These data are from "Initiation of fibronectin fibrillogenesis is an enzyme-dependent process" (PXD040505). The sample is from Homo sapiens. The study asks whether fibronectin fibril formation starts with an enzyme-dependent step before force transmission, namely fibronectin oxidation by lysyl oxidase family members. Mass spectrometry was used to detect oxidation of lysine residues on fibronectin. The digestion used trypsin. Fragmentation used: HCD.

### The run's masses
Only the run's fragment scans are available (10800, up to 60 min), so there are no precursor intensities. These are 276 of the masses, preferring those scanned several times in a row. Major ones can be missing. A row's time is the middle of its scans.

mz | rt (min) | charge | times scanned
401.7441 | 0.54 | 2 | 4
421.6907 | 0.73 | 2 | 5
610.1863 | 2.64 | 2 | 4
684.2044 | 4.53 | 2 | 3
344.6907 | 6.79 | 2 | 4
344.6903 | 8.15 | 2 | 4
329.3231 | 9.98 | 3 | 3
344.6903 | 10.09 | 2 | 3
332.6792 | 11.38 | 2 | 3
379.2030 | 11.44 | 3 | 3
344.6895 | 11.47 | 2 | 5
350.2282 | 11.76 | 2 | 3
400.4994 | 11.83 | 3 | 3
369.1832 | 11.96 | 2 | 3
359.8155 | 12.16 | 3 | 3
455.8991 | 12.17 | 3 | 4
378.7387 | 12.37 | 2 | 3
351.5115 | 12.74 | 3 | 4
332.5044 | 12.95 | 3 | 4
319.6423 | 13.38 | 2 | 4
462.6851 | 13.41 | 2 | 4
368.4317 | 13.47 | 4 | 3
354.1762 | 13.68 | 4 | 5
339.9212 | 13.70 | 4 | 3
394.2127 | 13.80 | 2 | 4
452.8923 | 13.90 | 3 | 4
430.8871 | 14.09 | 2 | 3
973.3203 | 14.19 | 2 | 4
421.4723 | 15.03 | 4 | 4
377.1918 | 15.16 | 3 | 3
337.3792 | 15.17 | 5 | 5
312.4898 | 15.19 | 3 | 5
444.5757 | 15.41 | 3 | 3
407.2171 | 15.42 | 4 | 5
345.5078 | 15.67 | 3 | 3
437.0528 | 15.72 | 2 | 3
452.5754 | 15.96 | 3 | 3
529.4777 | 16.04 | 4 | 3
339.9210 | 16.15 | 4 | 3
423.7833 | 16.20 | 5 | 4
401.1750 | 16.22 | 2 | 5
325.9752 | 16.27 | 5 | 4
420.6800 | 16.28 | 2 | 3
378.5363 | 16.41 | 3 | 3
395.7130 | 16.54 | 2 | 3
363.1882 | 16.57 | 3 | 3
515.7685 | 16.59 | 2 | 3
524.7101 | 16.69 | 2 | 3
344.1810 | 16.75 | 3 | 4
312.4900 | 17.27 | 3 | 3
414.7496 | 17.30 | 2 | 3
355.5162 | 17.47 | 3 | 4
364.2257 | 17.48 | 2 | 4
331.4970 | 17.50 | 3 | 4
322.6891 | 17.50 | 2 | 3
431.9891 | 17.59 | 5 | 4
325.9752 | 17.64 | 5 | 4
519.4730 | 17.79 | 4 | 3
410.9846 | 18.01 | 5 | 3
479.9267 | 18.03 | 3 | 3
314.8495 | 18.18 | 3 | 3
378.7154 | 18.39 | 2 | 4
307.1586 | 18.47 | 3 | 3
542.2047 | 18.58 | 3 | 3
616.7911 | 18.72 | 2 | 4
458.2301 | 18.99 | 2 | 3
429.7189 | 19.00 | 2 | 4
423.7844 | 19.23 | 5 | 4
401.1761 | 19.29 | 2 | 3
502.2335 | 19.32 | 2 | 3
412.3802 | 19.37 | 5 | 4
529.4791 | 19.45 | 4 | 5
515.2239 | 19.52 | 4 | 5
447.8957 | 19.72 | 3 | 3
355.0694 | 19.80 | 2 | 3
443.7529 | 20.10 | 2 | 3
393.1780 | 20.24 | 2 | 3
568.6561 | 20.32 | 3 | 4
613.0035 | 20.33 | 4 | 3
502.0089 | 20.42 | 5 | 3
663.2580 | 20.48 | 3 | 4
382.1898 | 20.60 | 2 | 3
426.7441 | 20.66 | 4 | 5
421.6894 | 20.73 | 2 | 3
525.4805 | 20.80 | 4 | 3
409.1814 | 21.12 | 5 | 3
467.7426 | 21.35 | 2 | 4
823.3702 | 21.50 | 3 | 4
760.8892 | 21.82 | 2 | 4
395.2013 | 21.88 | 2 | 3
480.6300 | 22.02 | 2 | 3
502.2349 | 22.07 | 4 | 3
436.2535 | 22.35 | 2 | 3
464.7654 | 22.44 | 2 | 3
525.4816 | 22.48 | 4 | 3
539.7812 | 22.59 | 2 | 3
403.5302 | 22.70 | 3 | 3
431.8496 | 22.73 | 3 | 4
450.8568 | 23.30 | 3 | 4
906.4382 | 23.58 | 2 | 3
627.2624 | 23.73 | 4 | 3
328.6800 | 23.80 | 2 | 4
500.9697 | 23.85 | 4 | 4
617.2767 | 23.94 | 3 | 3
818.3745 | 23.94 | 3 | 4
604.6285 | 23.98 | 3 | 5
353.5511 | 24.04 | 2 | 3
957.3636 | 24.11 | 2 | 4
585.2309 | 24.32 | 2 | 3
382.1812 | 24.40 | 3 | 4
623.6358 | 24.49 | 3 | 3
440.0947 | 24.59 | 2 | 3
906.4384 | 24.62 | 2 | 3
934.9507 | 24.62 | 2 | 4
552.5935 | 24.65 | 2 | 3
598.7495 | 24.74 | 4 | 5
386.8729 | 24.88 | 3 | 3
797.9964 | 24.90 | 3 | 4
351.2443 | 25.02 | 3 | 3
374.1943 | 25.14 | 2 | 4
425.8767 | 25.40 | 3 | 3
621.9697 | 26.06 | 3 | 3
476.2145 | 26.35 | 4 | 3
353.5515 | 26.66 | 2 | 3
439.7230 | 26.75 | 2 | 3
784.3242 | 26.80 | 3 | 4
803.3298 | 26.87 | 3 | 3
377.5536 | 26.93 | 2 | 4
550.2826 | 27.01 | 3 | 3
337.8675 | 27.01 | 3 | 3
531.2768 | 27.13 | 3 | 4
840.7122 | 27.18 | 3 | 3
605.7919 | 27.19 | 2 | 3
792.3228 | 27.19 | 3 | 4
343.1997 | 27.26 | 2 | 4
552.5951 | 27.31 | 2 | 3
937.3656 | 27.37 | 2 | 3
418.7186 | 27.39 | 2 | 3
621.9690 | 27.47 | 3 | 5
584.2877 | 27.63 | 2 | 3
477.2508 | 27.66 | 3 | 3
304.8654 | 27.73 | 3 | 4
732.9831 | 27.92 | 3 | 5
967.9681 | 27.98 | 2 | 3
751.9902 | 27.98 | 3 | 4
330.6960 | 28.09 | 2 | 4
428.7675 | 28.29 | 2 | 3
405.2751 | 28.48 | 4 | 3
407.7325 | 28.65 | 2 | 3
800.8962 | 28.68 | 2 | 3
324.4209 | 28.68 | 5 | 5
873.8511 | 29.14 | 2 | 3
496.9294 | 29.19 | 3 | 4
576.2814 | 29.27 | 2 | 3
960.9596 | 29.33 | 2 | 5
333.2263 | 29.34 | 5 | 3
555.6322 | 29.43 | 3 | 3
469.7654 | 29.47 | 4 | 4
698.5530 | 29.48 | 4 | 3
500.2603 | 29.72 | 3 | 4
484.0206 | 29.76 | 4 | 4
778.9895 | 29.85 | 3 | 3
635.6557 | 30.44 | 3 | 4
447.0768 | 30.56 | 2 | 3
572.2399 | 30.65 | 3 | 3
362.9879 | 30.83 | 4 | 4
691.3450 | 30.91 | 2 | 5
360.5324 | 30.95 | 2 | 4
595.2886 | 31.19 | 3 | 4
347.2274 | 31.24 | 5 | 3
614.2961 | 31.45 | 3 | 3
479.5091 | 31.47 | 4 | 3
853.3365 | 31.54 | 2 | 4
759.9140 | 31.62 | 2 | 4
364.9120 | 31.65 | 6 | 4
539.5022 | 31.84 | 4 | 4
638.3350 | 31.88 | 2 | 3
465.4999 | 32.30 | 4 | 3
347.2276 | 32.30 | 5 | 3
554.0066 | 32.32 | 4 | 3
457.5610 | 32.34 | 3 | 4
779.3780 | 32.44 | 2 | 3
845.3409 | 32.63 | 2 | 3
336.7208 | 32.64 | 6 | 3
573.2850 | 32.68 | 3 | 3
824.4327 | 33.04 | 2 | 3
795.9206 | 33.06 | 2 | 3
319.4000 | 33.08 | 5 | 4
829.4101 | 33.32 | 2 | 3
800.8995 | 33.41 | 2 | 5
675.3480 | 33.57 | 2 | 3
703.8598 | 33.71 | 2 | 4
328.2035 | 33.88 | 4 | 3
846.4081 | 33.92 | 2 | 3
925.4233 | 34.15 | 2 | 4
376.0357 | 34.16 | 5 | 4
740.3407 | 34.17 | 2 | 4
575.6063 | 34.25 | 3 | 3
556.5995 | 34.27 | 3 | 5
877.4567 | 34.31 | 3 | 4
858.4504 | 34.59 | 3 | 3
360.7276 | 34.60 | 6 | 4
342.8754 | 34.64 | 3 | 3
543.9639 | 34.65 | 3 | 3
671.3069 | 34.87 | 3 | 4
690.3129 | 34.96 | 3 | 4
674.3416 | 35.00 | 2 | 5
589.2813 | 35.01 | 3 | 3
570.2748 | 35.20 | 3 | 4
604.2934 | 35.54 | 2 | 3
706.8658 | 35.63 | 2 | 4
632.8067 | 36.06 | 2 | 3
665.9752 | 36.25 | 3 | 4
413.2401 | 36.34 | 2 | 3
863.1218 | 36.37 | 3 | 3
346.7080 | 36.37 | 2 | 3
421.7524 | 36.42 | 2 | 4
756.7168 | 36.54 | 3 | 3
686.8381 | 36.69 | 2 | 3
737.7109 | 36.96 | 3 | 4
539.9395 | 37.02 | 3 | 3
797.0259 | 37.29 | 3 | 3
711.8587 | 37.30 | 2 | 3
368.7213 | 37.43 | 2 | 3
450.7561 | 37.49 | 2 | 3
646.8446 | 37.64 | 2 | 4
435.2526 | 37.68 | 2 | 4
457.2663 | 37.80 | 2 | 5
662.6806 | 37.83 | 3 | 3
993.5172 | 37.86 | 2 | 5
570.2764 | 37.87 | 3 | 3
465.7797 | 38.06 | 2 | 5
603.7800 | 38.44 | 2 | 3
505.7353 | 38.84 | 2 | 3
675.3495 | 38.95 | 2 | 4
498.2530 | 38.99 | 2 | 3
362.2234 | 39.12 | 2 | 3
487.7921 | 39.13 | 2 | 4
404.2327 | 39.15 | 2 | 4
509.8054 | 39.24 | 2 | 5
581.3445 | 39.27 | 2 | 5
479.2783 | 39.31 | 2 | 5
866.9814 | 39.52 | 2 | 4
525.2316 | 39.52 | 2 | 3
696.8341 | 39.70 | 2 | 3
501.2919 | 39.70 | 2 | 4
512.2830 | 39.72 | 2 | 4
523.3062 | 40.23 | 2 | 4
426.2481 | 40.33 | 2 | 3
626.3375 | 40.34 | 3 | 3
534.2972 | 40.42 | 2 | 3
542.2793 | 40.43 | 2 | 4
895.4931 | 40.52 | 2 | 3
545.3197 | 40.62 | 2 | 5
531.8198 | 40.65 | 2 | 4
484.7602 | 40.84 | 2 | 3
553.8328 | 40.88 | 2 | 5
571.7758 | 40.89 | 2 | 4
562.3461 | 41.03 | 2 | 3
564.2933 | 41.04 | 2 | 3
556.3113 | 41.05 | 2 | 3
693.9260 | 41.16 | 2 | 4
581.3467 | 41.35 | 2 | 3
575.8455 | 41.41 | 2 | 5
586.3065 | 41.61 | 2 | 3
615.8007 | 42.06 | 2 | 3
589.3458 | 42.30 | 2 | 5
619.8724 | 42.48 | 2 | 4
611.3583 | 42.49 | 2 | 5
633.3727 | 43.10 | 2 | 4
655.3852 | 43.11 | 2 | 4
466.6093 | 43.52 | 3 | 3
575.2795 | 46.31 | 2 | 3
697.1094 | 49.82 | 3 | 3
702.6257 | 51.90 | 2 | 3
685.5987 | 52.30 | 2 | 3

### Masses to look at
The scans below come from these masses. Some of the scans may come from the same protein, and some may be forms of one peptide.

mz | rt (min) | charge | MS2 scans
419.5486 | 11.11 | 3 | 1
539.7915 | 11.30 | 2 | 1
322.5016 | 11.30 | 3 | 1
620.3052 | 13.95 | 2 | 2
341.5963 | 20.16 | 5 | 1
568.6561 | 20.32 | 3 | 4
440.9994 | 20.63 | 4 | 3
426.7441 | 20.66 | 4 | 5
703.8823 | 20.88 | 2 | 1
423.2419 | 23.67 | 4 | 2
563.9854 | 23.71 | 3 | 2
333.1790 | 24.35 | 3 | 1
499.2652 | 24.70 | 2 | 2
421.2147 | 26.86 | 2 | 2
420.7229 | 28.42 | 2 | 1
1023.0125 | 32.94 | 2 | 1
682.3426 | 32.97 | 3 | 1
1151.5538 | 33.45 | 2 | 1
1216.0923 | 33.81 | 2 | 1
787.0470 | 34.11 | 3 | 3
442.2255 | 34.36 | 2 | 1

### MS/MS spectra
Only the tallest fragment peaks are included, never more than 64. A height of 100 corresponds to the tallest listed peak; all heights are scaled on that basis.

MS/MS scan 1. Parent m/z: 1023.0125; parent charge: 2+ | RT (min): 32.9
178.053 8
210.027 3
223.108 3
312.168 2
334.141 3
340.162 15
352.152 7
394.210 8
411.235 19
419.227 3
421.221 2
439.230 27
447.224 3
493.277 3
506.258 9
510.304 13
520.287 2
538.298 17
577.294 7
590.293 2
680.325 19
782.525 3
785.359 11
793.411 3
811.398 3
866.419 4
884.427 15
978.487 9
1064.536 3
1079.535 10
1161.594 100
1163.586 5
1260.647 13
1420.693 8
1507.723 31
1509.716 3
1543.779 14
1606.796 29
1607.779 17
Sequence: GGGPAVVSC(+57.02)VPGPVYAASSGQK
Estimated probability: 0.99
From: Lysyl oxidase homolog 3 (LOXL3, P58215)
Peak assignments:
- a(5), 312.168
- b(5), 340.162
- a(6), 411.235
- y(4), 419.227
- b(6)-H2O, 421.221
- b(6), 439.230
- y(5), 506.258
- a(7), 510.304
- b(7)-H2O, 520.287
- b(7), 538.298
- y(6), 577.294
- b(9), 785.359
- y(8), 811.398
- b(10)-H2O, 866.419
- b(10), 884.427
- y(11), 1064.536
- y(12), 1161.594
- y(13), 1260.647
- y(14), 1420.693
- y(15), 1507.723
- y(16), 1606.796

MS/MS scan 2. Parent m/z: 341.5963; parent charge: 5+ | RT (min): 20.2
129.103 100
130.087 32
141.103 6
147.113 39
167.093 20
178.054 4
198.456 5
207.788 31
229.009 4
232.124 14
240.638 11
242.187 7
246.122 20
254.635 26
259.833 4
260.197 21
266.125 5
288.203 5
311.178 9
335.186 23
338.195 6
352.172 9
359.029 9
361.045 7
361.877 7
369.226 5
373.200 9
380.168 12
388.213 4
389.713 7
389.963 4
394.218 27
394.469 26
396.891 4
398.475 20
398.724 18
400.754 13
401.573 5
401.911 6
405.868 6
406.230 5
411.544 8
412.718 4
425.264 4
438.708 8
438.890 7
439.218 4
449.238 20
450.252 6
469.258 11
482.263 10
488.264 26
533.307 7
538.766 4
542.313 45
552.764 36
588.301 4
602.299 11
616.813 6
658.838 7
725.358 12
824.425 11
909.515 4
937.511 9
Sequence: (+57.02)-LKGGAHPGEGRVEVLK
Estimated probability: 0.45
Next best: LKGGAH(+57.02)PGEGRVEVLK (confidence 0.20); LK(+57.02)GGAHPGEGRVEVLK (confidence 0.05); other (confidence 0.30)
From: Lysyl oxidase homolog 3 (LOXL3, P58215), if the peptide is right
Peak assignments (best match):
- y(1)-H2O, 129.103
- y(1)-NH3, 130.087
- b(2)-H2O^2+, 141.103
- y(1), 147.113
- b(6)^3+, 207.788
- y(2)-H2O, 242.187
- y(2), 260.197
- GAH internal, 266.125
- b(6)^2+, 311.178
- precursor-NH3^5+, 338.195
- y(10)^3+, 361.877
- b(11)^3+, 373.200
- b(8)^2+, 388.213
- y(7)^2+, 400.754
- b(13)^3+, 449.238
- y(13)^3+, 450.252
- y(14)^3+, 469.258
- b(14)^3+, 482.263
- y(10)-H2O^2+, 533.307
- y(10)^2+, 542.313

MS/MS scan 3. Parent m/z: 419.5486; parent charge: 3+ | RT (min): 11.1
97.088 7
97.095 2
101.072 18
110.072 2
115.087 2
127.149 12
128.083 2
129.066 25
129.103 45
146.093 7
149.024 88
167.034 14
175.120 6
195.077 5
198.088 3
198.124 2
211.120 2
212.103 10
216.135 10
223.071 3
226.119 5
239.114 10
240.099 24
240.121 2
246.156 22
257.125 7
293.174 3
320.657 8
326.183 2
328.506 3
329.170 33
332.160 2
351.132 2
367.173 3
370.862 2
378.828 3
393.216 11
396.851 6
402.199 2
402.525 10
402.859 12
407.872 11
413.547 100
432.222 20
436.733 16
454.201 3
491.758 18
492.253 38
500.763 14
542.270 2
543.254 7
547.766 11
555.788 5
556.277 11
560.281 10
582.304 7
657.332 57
Sequence: QQQSKPQGEAR
Estimated probability: 0.99
From: Lysyl oxidase homolog 3 (LOXL3, P58215)
Peak assignments:
- a(1), 101.072
- y(1), 175.120
- PQ-CO internal, 198.124
- SK internal, 216.135
- PQ internal, 226.119
- b(2)-H2O, 239.114
- b(2)-NH3, 240.099
- y(2), 246.156
- b(2), 257.125
- y(6)-NH3^2+, 320.657
- y(6)^2+, 329.170
- b(3)-H2O, 367.173
- y(7)^2+, 393.216
- precursor-H2O^3+, 413.547
- y(4), 432.222
- y(8)^2+, 436.733
- b(4)-H2O, 454.201
- y(9)-H2O^2+, 491.758
- y(9)-NH3^2+, 492.253
- y(9)^2+, 500.763
- y(5)-H2O, 542.270
- y(5)-NH3, 543.254
- y(10)-H2O^2+, 555.788
- y(10)-NH3^2+, 556.277
- y(5), 560.281
- b(5)-H2O, 582.304
- y(6), 657.332

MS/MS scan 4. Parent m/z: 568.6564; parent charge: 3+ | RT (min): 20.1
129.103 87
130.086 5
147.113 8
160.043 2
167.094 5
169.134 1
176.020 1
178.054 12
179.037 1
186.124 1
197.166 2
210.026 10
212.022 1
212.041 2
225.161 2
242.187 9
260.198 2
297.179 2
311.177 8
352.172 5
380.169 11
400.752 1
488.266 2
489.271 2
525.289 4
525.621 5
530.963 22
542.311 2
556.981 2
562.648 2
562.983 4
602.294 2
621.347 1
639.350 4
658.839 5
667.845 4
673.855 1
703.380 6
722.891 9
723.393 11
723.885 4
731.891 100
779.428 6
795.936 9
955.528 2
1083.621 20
Sequence: LKGGAH(+57.02)PGEGRVEVLK
Estimated probability: 0.90
From: Lysyl oxidase homolog 3 (LOXL3, P58215)
Peak assignments:
- y(1)-H2O, 129.103
- y(1)-NH3, 130.086
- y(1), 147.113
- KG internal, 186.124
- b(2)-NH3, 225.161
- b(2), 242.187
- y(2), 260.198
- b(6)^2+, 311.177
- GGAH(+57.02) internal, 380.169
- y(7)^2+, 400.752
- y(14)^3+, 488.266
- y(15)^3+, 530.963
- y(10)^2+, 542.311
- precursor-H2O^3+, 562.648
- precursor-NH3^3+, 562.983
- b(6), 621.347
- y(11)^2+, 639.350
- y(13)^2+, 703.380
- b(14)^2+, 722.891
- b(14)^2+ iso1, 723.393
- y(14)^2+, 731.891
- b(15)^2+, 779.428
- y(15)^2+, 795.936
- y(10), 1083.621

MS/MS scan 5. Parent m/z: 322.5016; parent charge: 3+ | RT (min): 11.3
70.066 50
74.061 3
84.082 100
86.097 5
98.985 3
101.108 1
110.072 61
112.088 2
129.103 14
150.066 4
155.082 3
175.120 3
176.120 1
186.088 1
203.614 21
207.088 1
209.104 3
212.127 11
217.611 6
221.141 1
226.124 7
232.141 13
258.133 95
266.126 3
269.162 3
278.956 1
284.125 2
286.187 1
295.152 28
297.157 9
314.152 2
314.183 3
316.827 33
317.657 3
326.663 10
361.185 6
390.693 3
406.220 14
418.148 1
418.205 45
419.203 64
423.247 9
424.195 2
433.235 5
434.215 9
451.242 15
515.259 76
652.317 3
Sequence: KGGAHPGEGR
Estimated probability: 0.99
From: Lysyl oxidase homolog 3 (LOXL3, P58215)
Peak assignments:
- Imm-P, 70.066
- Imm-K-NH3, 84.082
- a(1), 101.108
- Imm-H, 110.072
- Imm-R-NH3, 112.088
- PG internal, 155.082
- y(1), 175.120
- GGA internal, 186.088
- AH internal, 209.104
- b(5)-NH3^2+, 217.611
- b(5)^2+, 226.124
- y(2), 232.141
- y(5)^2+, 258.133
- GAH internal, 266.126
- PGE internal, 284.125
- a(4), 286.187
- b(4)-NH3, 297.157
- b(4), 314.183
- precursor-NH3^3+, 316.827
- y(6)-H2O^2+, 317.657
- y(6)^2+, 326.663
- y(3), 361.185
- y(8)^2+, 390.693
- y(4), 418.205
- y(9)^2+, 419.203
- a(5), 423.247
- b(5)-H2O, 433.235
- b(5)-NH3, 434.215
- b(5), 451.242
- y(5), 515.259
- y(6), 652.317

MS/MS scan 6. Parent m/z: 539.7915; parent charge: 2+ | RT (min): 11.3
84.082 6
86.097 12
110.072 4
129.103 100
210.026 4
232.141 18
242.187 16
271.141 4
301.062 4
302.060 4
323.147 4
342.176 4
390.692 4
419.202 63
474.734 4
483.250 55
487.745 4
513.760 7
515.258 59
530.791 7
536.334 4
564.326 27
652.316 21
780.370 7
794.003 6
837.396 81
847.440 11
Against scan 5, this peptide measures about 113.09 Da heavier. Shared peaks include scan 5's y(2), y(5), y(6), y(8)^2+ and y(9)^2+. Shifted by that mass: scan 5's b(5) to 564.326 (b(6) here).
Sequence: LKGGAHPGEGR
Estimated probability: 0.99
From: Lysyl oxidase homolog 3 (LOXL3, P58215)
Peak assignments:
- Imm-K-NH3, 84.082
- Imm-L/I, 86.097
- Imm-H, 110.072
- y(2), 232.141
- b(2), 242.187
- GGAH internal, 323.147
- y(8)^2+, 390.692
- y(9)^2+, 419.202
- y(10)-NH3^2+, 474.734
- y(10)^2+, 483.250
- y(5), 515.258
- precursor-H2O^2+, 530.791
- a(6), 536.334
- b(6), 564.326
- y(6), 652.316
- y(8), 780.370
- y(9), 837.396
- b(9), 847.440

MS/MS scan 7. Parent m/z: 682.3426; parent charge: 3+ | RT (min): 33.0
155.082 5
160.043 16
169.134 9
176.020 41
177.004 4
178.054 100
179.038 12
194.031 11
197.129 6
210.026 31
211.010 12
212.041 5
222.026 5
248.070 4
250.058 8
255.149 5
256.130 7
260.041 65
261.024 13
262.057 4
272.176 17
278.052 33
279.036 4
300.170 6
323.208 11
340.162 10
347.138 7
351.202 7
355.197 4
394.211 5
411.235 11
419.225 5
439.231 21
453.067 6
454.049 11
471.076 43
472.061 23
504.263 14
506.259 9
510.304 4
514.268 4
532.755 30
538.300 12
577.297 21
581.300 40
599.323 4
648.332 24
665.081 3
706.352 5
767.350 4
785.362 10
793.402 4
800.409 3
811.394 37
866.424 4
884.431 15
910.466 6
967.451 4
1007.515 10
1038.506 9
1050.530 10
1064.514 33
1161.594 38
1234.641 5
Same neutral mass as scan 1, at another charge and at about the same time. The peaks in common include that scan's b(7), b(9), b(10), y(4), y(5), y(6), y(8) and y(12).
Sequence: GGGPAVVSC(+57.02)VPGPVYAASSGQK
Estimated probability: 0.99
From: Lysyl oxidase homolog 3 (LOXL3, P58215)
Peak assignments:
- b(5), 340.162
- VSC(+57.02) internal, 347.138
- VPGP internal, 351.202
- a(6), 411.235
- y(4), 419.225
- b(6), 439.231
- y(10)^2+, 504.263
- y(5), 506.259
- a(7), 510.304
- PGPVY internal, 514.268
- b(7), 538.300
- y(6), 577.297
- y(12)^2+, 581.300
- y(7), 648.332
- b(9)-H2O, 767.350
- b(9), 785.362
- y(8), 811.394
- b(10)-H2O, 866.424
- b(10), 884.431
- y(9), 910.466
- y(10), 1007.515
- b(12), 1038.506
- y(12), 1161.594

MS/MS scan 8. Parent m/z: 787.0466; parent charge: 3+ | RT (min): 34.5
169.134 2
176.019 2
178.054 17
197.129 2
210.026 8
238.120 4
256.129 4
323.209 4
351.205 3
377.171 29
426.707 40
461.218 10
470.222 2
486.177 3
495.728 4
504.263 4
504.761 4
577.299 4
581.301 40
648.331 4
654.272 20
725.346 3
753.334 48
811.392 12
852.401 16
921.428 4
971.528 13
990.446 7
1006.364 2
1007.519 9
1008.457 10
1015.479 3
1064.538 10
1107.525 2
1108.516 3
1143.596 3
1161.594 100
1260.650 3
Sequence: (+57.02)-C(+57.02)PGGGPAVVSC(+57.02)VPGPVYAASSGQK
Estimated probability: 0.35
Next best: other (confidence 0.65)
From: Lysyl oxidase homolog 3 (LOXL3, P58215), if the peptide is right
Peak assignments:
- VP-CO internal, 169.134
- VP internal, 197.129
- VPGP internal, 351.205
- b(5), 486.177
- y(10)^2+, 504.263
- y(10)^2+ iso1, 504.761
- y(6), 577.299
- y(12)^2+, 581.301
- y(7), 648.331
- b(7), 654.272
- b(8), 753.334
- y(8), 811.392
- b(9), 852.401
- b(10)-H2O, 921.428
- y(10), 1007.519
- y(11), 1064.538
- y(12)-H2O, 1143.596
- y(12), 1161.594
- y(13), 1260.650

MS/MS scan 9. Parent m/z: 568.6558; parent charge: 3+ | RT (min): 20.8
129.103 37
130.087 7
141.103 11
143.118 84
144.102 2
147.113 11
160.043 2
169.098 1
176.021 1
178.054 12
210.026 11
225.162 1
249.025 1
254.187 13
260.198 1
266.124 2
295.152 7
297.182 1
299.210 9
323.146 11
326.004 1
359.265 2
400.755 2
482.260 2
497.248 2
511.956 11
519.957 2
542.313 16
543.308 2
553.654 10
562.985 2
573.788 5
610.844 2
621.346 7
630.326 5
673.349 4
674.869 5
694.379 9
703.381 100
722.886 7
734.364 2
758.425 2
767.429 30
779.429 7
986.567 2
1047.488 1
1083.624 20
The same precursor as scan 4. A modification may sit on another residue here, which would move the fragments between the two sites. Recurring here: that scan's b(6), b(14)^2+, b(15)^2+, y(1), y(2), y(7)^2+, y(10) and y(10)^2+.
Sequence: (+57.02)-LKGGAHPGEGRVEVLK
Estimated probability: 0.75
Next best: LK(+57.02)GGAHPGEGRVEVLK (confidence 0.05); other (confidence 0.20)
From: Lysyl oxidase homolog 3 (LOXL3, P58215), if the peptide is right
Peak assignments (best match):
- y(1)-H2O, 129.103
- y(1)-NH3, 130.087
- b(2)-H2O^2+, 141.103
- a(1), 143.118
- y(1), 147.113
- y(2), 260.198
- GAH internal, 266.124
- b(2), 299.210
- GGAH internal, 323.146
- y(3), 359.265
- y(7)^2+, 400.755
- PGEGR internal, 497.248
- y(15)^3+, 511.956
- y(10)^2+, 542.313
- precursor-NH3^3+, 562.985
- y(11)^2+, 610.844
- b(6), 621.346
- b(13)^2+, 673.349
- y(13)^2+, 674.869
- y(14)-H2O^2+, 694.379
- y(14)^2+, 703.381
- b(14)^2+, 722.886
- y(15)-H2O^2+, 758.425
- y(15)^2+, 767.429
- b(15)^2+, 779.429
- y(9), 986.567
- y(10), 1083.624

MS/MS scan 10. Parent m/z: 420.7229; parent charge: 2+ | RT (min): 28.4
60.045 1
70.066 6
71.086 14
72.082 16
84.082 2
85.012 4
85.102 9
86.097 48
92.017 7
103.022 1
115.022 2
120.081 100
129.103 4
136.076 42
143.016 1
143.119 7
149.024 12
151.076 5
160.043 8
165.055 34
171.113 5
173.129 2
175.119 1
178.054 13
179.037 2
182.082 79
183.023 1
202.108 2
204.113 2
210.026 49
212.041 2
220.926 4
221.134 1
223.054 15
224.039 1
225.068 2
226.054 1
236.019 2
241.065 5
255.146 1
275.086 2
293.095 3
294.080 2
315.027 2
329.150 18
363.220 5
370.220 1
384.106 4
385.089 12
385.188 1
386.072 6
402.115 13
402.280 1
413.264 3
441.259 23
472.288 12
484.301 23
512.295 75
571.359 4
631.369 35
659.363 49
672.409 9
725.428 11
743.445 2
Sequence: RVNAAFY
Estimated probability: 0.75
Next best: other (confidence 0.25)
From: Lysyl oxidase homolog 3 (LOXL3, P58215), if the peptide is right
Peak assignments:
- Imm-V, 72.082
- Imm-F, 120.081
- Imm-Y, 136.076
- y(1), 182.082
- b(4)^2+, 221.134
- y(2), 329.150
- b(3), 370.220
- a(4), 413.264
- b(4), 441.259
- a(5), 484.301
- b(5), 512.295
- a(6), 631.369
- b(6), 659.363

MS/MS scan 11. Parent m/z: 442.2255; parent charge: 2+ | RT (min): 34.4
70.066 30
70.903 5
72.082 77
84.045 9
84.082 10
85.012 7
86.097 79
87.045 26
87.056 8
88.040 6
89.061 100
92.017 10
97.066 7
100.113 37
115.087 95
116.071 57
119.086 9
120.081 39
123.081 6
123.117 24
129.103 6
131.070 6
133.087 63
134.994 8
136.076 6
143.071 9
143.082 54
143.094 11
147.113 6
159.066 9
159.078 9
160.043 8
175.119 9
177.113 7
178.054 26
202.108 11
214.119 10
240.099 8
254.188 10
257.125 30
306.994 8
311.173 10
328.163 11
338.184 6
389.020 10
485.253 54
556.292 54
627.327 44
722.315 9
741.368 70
Sequence: (+43.01)-VNAAFYR
Estimated probability: 0.85
Next best: other (confidence 0.15)
From: Lysyl oxidase homolog 3 (LOXL3, P58215)
Peak assignments:
- Imm-V, 72.082
- Imm-N, 87.056
- a(1), 115.087
- Imm-F, 120.081
- Imm-Y, 136.076
- b(1), 143.082
- y(1), 175.119
- b(2)-NH3, 240.099
- b(2), 257.125
- b(3), 328.163
- y(2), 338.184
- y(3), 485.253
- y(4), 556.292
- y(5), 627.327
- y(6), 741.368

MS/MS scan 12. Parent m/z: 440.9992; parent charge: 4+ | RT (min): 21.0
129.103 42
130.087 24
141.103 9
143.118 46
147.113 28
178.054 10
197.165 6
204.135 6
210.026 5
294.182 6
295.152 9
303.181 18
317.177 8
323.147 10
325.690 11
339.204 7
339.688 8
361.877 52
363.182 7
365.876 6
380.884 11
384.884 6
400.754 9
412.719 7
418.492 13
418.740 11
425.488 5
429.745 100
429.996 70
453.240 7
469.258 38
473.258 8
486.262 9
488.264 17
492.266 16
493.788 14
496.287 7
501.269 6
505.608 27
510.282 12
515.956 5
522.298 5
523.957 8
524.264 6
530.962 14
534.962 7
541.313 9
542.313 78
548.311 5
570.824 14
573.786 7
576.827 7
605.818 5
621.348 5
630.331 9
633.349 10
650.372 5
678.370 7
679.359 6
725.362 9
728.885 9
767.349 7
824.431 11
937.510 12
Sequence: LK(+114.03)GGAHPGEGRVEVLK
Estimated probability: 0.35
Next best: other (confidence 0.65)
From: Lysyl oxidase homolog 3 (LOXL3, P58215), if the peptide is right
Peak assignments:
- y(1)-H2O, 129.103
- y(1)-NH3, 130.087
- y(1), 147.113
- GGAH internal, 323.147
- b(6)^2+, 339.688
- y(10)^3+, 361.877
- GAHP internal, 363.182
- y(7)^2+, 400.754
- b(4)-NH3, 453.240
- y(14)^3+, 469.258
- y(9)^2+, 493.788
- b(14)^3+, 501.269
- y(10)^2+, 542.313

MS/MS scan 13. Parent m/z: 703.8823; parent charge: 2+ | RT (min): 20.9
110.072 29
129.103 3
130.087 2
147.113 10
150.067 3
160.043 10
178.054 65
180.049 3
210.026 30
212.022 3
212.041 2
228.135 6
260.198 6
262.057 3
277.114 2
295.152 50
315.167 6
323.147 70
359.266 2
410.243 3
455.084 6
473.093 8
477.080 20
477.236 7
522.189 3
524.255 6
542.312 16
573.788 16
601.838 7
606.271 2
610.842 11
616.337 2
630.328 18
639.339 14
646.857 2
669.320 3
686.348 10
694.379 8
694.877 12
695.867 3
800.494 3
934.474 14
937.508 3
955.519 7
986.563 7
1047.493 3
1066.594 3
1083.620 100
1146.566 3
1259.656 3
Sequence: GGAHPGEGRVEVLK picked at isotope +1
Estimated probability: 0.99
From: Lysyl oxidase homolog 3 (LOXL3, P58215)
Peak assignments:
- Imm-H, 110.072
- y(1)-H2O, 129.103
- y(1)-NH3, 130.087
- y(1), 147.113
- y(2), 260.198
- a(4), 295.152
- b(4), 323.147
- y(3), 359.266
- b(11)^2+, 524.255
- y(10)^2+, 542.312
- b(12)^2+, 573.788
- y(11)-H2O^2+, 601.838
- b(7), 606.271
- y(11)^2+, 610.842
- b(13)^2+, 630.328
- precursor-H2O^2+, 694.379
- precursor-NH3^2+, 694.877
- y(7), 800.494
- y(9), 986.563
- b(11), 1047.493
- y(10)-NH3, 1066.594
- y(10), 1083.620
- b(12), 1146.566
- b(13), 1259.656

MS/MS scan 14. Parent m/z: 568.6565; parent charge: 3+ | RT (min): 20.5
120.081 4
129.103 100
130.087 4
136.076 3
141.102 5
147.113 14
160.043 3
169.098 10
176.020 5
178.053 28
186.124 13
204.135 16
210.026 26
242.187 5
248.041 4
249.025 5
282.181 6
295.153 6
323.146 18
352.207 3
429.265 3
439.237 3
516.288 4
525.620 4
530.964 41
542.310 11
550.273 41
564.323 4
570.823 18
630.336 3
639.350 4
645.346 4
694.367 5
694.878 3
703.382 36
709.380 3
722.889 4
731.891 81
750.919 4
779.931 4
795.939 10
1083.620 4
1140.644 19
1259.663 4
Sequence: not identified

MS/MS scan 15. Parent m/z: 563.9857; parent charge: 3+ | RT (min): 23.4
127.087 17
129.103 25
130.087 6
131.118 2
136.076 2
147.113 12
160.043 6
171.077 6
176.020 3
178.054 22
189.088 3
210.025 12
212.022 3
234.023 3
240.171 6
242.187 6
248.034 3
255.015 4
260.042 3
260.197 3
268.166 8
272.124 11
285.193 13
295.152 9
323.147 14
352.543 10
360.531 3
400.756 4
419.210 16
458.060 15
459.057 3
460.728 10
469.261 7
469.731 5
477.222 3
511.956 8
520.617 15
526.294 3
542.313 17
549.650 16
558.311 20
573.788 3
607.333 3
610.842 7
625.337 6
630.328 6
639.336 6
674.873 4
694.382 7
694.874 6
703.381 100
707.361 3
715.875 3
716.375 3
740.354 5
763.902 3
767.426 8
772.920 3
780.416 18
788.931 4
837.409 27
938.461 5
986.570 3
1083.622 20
Relative to scan 4, this peptide measures about 14.01 Da lighter. Shared peaks include scan 4's y(1), y(2), y(7)^2+, y(10) and y(10)^2+. Shifted by that mass, divided by the ion's charge: scan 4's b(6) to 607.333, b(14)^2+ to 715.875, y(15)^2+ to 788.931, y(15)^3+ to 526.294.
Sequence: LK(+43.01)GGAHPGEGRVEVLK
Estimated probability: 0.85
Next best: other (confidence 0.15)
From: Lysyl oxidase homolog 3 (LOXL3, P58215)
Peak assignments:
- y(1)-H2O, 129.103
- y(1)-NH3, 130.087
- y(1), 147.113
- y(2)-H2O, 242.187
- y(2), 260.197
- b(2)-NH3, 268.166
- b(2), 285.193
- GGAH internal, 323.147
- y(7)^2+, 400.756
- y(14)^3+, 469.261
- y(15)^3+, 526.294
- y(10)^2+, 542.313
- precursor-NH3^3+, 558.311
- b(6), 607.333
- y(11)^2+, 610.842
- y(13)^2+, 674.873
- y(14)-H2O^2+, 694.382
- y(14)-NH3^2+, 694.874
- y(14)^2+, 703.381
- b(14)-NH3^2+, 707.361
- b(14)^2+, 715.875
- b(14)^2+ iso1, 716.375
- b(15)-NH3^2+, 763.902
- y(15)-NH3^2+, 780.416
- y(15)^2+, 788.931
- y(9), 986.570
- y(10), 1083.622

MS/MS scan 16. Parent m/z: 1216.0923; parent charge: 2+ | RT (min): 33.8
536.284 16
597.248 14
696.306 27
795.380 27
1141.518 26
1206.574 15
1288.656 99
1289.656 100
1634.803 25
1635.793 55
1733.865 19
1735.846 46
Sequence: C(+57.02)PGGGPAVVSC(+57.02)VPGPVYAASSGQ(+0.98)KK
Estimated probability: 0.35
Next best: C(+57.02)PGGGPAVVSC(+57.02)VPGPVYAASSGQKK picked at isotope +1 (confidence 0.25); other (confidence 0.40)
From: Lysyl oxidase homolog 3 (LOXL3, P58215), if the peptide is right
Peak assignments (best match):
- b(7), 597.248
- b(8), 696.306
- b(9), 795.380
- b(12), 1141.518
- y(17), 1735.846

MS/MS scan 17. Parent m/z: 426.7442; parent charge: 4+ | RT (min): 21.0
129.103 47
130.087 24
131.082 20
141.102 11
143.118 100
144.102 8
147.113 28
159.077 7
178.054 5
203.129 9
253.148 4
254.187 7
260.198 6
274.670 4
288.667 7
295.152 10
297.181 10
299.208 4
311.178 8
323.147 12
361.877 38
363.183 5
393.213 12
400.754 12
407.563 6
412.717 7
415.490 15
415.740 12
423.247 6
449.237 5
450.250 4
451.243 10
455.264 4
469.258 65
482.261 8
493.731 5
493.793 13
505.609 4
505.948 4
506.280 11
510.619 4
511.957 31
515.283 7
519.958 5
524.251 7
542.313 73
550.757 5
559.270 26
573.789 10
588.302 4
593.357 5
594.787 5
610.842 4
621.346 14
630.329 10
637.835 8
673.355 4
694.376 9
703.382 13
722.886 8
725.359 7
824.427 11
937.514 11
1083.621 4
Sequence: LK(+57.02)GGAHPGEGRVEVLK
Estimated probability: 0.45
Next best: (+57.02)-LKGGAHPGEGRVEVLK (confidence 0.35); LKGGAH(+57.02)PGEGRVEVLK (confidence 0.05); other (confidence 0.15)
From: Lysyl oxidase homolog 3 (LOXL3, P58215)
Peak assignments (best match):
- y(1)-H2O, 129.103
- y(1)-NH3, 130.087
- b(2)-H2O^2+, 141.102
- y(1), 147.113
- y(2), 260.198
- b(2), 299.208
- b(6)^2+, 311.178
- GGAH internal, 323.147
- y(10)^3+, 361.877
- y(7)^2+, 400.754
- y(11)^3+, 407.563
- b(13)^3+, 449.237
- y(13)^3+, 450.250
- y(14)^3+, 469.258
- b(14)^3+, 482.261
- b(15)^3+, 519.958
- y(10)^2+, 542.313
- a(6), 593.357
- y(11)^2+, 610.842
- b(6), 621.346
- b(13)^2+, 673.355
- y(14)-H2O^2+, 694.376
- y(14)^2+, 703.382
- b(14)^2+, 722.886
- y(10), 1083.621

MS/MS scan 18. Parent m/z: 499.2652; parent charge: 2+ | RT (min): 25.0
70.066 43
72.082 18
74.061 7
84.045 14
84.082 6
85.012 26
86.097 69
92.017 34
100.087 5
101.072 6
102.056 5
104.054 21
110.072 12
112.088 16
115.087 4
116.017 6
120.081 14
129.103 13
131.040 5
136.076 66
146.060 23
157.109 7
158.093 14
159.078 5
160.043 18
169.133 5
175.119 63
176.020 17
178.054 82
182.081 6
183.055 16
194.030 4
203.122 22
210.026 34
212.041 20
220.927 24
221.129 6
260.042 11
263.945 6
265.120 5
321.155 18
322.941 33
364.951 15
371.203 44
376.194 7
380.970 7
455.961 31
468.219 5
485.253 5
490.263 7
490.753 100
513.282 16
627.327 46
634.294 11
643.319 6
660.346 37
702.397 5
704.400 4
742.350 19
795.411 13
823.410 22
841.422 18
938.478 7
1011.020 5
Against scan 11, this peptide measures about 114.08 Da heavier. The peaks in common include that scan's y(1), y(3) and y(5). Shifted by that mass: scan 11's b(2) to 371.203 (b(3) here).
Sequence: RVN(+0.98)AAFYR
Estimated probability: 0.99
From: Lysyl oxidase homolog 3 (LOXL3, P58215)
Peak assignments:
- Imm-V, 72.082
- Imm-R-NH3, 112.088
- Imm-F, 120.081
- Imm-Y, 136.076
- y(1)-H2O, 157.109
- y(1)-NH3, 158.093
- y(1), 175.119
- y(2)-NH3, 321.155
- b(3), 371.203
- y(3)-NH3, 468.219
- y(3), 485.253
- precursor-H2O^2+, 490.263
- precursor-NH3^2+, 490.753
- b(5), 513.282
- y(5), 627.327
- b(6)-NH3, 643.319
- b(6), 660.346
- y(6), 742.350
- a(7), 795.411
- b(7), 823.410
- y(7), 841.422

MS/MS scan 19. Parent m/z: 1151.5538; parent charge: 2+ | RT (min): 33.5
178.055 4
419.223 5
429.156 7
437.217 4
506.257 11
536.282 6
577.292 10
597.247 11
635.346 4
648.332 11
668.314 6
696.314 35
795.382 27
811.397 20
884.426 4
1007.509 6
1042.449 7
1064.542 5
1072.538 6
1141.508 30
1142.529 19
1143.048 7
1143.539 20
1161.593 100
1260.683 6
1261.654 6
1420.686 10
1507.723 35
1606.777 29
Compared with scan 1, the neutral mass is about 257.08 Da heavier. Shared peaks include scan 1's y(5), y(6), y(8), y(11), y(12), y(14), y(15) and y(16). Shifted by that mass: that scan's b(5) to 597.247 (b(7) here), b(6) to 696.314 (b(8) here), b(7) to 795.382 (b(9) here), b(9) to 1042.449 (b(11) here), b(10) to 1141.508 (b(12) here).
Sequence: C(+57.02)PGGGPAVVSC(+57.02)VPGPVYAASSGQK
Estimated probability: 0.99
From: Lysyl oxidase homolog 3 (LOXL3, P58215)
Peak assignments:
- y(4), 419.223
- b(5), 429.156
- PGGGPA internal, 437.217
- y(5), 506.257
- y(6), 577.292
- b(7), 597.247
- y(7), 648.332
- b(8), 696.314
- b(9), 795.382
- y(8), 811.397
- y(10), 1007.509
- b(11), 1042.449
- y(11), 1064.542
- b(12), 1141.508
- precursor-H2O^2+, 1142.529
- precursor-NH3^2+, 1143.048
- y(12), 1161.593
- y(14), 1420.686
- y(15), 1507.723
- y(16), 1606.777

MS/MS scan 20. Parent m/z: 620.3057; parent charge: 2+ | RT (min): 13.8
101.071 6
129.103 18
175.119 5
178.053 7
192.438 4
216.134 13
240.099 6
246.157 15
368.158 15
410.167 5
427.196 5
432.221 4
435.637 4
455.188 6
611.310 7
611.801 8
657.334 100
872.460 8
Relative to scan 3, this peptide measures about 17.03 Da lighter. Shared peaks include scan 3's y(1), y(2), y(4) and y(6). Moved by the same mass: scan 3's b(2) to 240.099.
Sequence: (-17.03)-QQQSKPQGEAR
Estimated probability: 0.99
From: Lysyl oxidase homolog 3 (LOXL3, P58215)
Peak assignments:
- Imm-Q, 101.071
- y(1), 175.119
- SK internal, 216.134
- b(2), 240.099
- y(2), 246.157
- b(3), 368.158
- a(4), 427.196
- y(4), 432.221
- b(4), 455.188
- precursor-H2O^2+, 611.310
- precursor-NH3^2+, 611.801
- y(6), 657.334
- y(8), 872.460

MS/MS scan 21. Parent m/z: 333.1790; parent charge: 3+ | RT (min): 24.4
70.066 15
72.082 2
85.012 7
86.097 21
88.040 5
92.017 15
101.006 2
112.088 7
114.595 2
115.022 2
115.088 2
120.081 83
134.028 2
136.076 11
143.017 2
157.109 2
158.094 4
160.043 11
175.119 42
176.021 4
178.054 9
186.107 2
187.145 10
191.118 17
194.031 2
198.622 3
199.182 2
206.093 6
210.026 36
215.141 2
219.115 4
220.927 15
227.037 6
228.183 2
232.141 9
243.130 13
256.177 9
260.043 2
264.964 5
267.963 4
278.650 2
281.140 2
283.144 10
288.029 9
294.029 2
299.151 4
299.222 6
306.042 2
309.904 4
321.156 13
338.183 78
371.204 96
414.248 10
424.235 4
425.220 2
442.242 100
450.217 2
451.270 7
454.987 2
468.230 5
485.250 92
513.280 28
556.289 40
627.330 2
The same neutral mass as scan 18, at another charge. Shared peaks include scan 18's b(3), b(5), y(1), y(3) and y(5).
Sequence: RVN(+0.98)AAFYR
Estimated probability: 0.99
From: Lysyl oxidase homolog 3 (LOXL3, P58215)
Peak assignments:
- Imm-V, 72.082
- Imm-R-NH3, 112.088
- Imm-F, 120.081
- Imm-Y, 136.076
- y(1)-H2O, 157.109
- y(1)-NH3, 158.094
- y(1), 175.119
- b(3)^2+, 186.107
- AF-CO internal, 191.118
- AF internal, 219.115
- a(2), 228.183
- y(3)^2+, 243.130
- b(2), 256.177
- y(4)^2+, 278.650
- y(2)-NH3, 321.156
- y(2), 338.183
- b(3), 371.204
- a(4), 414.248
- b(4)-H2O, 424.235
- b(4)-NH3, 425.220
- b(4), 442.242
- y(3)-NH3, 468.230
- y(3), 485.250
- b(5), 513.280
- y(4), 556.289
- y(5), 627.330

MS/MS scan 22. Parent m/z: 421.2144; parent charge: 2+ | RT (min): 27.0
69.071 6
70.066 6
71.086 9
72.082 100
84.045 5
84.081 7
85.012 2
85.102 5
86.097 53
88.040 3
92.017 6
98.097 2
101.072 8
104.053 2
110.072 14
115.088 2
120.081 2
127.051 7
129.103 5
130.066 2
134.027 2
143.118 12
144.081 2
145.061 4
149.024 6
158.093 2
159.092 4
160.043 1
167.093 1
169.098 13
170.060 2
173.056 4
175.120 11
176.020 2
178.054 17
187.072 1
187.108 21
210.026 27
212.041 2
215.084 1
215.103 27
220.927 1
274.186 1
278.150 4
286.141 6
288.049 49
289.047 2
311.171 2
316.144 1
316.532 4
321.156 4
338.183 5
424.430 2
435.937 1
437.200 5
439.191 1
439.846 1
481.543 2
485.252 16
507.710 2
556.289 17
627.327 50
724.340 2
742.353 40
Compared with scan 21, this peptide measures about 156.10 Da lighter. The peaks in common include that scan's y(1), y(2), y(3), y(4) and y(5). Moved by the same mass: that scan's b(3) to 215.103 (b(2) here), b(4) to 286.141 (b(3) here).
Sequence: VN(+0.98)AAFYR
Estimated probability: 0.99
From: Lysyl oxidase homolog 3 (LOXL3, P58215)
Peak assignments:
- Imm-V, 72.082
- Imm-F, 120.081
- y(1)-NH3, 158.093
- y(1), 175.120
- N(+0.98)A internal, 187.072
- a(2), 187.108
- b(2), 215.103
- b(3), 286.141
- y(2)-NH3, 321.156
- y(2), 338.183
- y(3), 485.252
- y(4), 556.289
- y(5), 627.327
- y(6), 742.353

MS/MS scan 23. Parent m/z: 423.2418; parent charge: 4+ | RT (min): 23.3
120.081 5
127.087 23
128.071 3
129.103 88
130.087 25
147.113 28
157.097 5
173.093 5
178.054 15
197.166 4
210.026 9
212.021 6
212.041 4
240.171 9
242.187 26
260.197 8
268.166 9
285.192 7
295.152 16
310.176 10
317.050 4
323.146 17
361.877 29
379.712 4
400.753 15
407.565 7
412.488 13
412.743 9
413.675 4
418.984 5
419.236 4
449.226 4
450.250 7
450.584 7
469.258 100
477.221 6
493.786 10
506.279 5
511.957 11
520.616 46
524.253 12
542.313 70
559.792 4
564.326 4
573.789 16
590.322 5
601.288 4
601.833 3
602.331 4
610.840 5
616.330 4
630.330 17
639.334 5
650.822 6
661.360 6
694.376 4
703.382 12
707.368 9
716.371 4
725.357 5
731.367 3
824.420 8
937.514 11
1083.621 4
The same neutral mass as scan 15, at another charge and at about the same time. A modification may sit on another residue here, which would move the fragments between the two sites. Shared peaks include scan 15's y(1), y(2), y(7)^2+, y(10), y(10)^2+, y(11)^2+, y(14)^2+ and y(14)^3+.
Sequence: (+43.01)-LKGGAHPGEGRVEVLK
Estimated probability: 0.55
Next best: LK(+43.01)GGAHPGEGRVEVLK (confidence 0.30); other (confidence 0.15)
From: Lysyl oxidase homolog 3 (LOXL3, P58215)
Peak assignments (best match):
- a(1), 129.103
- y(1)-NH3, 130.087
- y(1), 147.113
- b(1), 157.097
- y(2)-H2O, 242.187
- y(2), 260.197
- b(2)-NH3, 268.166
- b(2), 285.192
- GGAH internal, 323.146
- y(10)^3+, 361.877
- y(7)^2+, 400.753
- y(11)^3+, 407.565
- precursor-NH3^4+, 418.984
- precursor-NH3^4+ iso1, 419.236
- y(13)^3+, 450.250
- y(13)^3+ iso1, 450.584
- y(14)^3+, 469.258
- y(9)^2+, 493.786
- y(15)^3+, 511.957
- y(10)^2+, 542.313
- y(11)-NH3^2+, 602.331
- y(11)^2+, 610.840
- y(14)-H2O^2+, 694.376
- y(14)^2+, 703.382
- b(14)-NH3^2+, 707.368
- y(10), 1083.621

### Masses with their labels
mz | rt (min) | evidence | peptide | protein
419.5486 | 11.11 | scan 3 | QQQSKPQGEAR | LOXL3
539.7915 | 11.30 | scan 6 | LKGGAHPGEGR | LOXL3
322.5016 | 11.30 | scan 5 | KGGAHPGEGR | LOXL3
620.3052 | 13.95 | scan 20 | (-17.03)-QQQSKPQGEAR | LOXL3
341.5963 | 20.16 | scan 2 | (+57.02)-LKGGAHPGEGRVEVLK (only a guess) | LOXL3, if the peptide is right
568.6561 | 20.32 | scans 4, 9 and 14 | LKGGAH(+57.02)PGEGRVEVLK | LOXL3
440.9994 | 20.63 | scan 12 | LK(+114.03)GGAHPGEGRVEVLK (only a guess) | LOXL3, if the peptide is right
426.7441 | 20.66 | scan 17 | LK(+57.02)GGAHPGEGRVEVLK (site uncertain) | LOXL3
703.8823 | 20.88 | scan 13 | GGAHPGEGRVEVLK picked at isotope +1 | LOXL3
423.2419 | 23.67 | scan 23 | (+43.01)-LKGGAHPGEGRVEVLK (site uncertain) | LOXL3
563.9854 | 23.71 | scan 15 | LK(+43.01)GGAHPGEGRVEVLK | LOXL3
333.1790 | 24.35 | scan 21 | RVN(+0.98)AAFYR | LOXL3
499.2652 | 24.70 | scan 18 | RVN(+0.98)AAFYR | LOXL3
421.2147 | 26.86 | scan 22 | VN(+0.98)AAFYR | LOXL3
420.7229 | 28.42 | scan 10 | RVNAAFY (uncertain) | LOXL3, if the peptide is right
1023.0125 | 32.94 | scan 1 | GGGPAVVSC(+57.02)VPGPVYAASSGQK | LOXL3
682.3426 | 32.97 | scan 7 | GGGPAVVSC(+57.02)VPGPVYAASSGQK | LOXL3
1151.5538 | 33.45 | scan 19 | C(+57.02)PGGGPAVVSC(+57.02)VPGPVYAASSGQK | LOXL3
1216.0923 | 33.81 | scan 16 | C(+57.02)PGGGPAVVSC(+57.02)VPGPVYAASSGQ(+0.98)KK (only a guess) | LOXL3, if the peptide is right
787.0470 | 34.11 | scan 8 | (+57.02)-C(+57.02)PGGGPAVVSC(+57.02)VPGPVYAASSGQK (only a guess) | LOXL3, if the peptide is right
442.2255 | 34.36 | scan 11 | (+43.01)-VNAAFYR | LOXL3

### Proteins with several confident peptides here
- Scans 1, 3, 4, 5, 6, 7, 11, 13, 15, 17, 18, 19, 20, 21, 22 and 23: 9 peptides of Lysyl oxidase homolog 3 (LOXL3, P58215). These scans cover residues 224-231, 271-294, 296-306 and 309-324 of its 753 residues. Scans 2, 8, 9, 10, 12 and 16 may belong here too.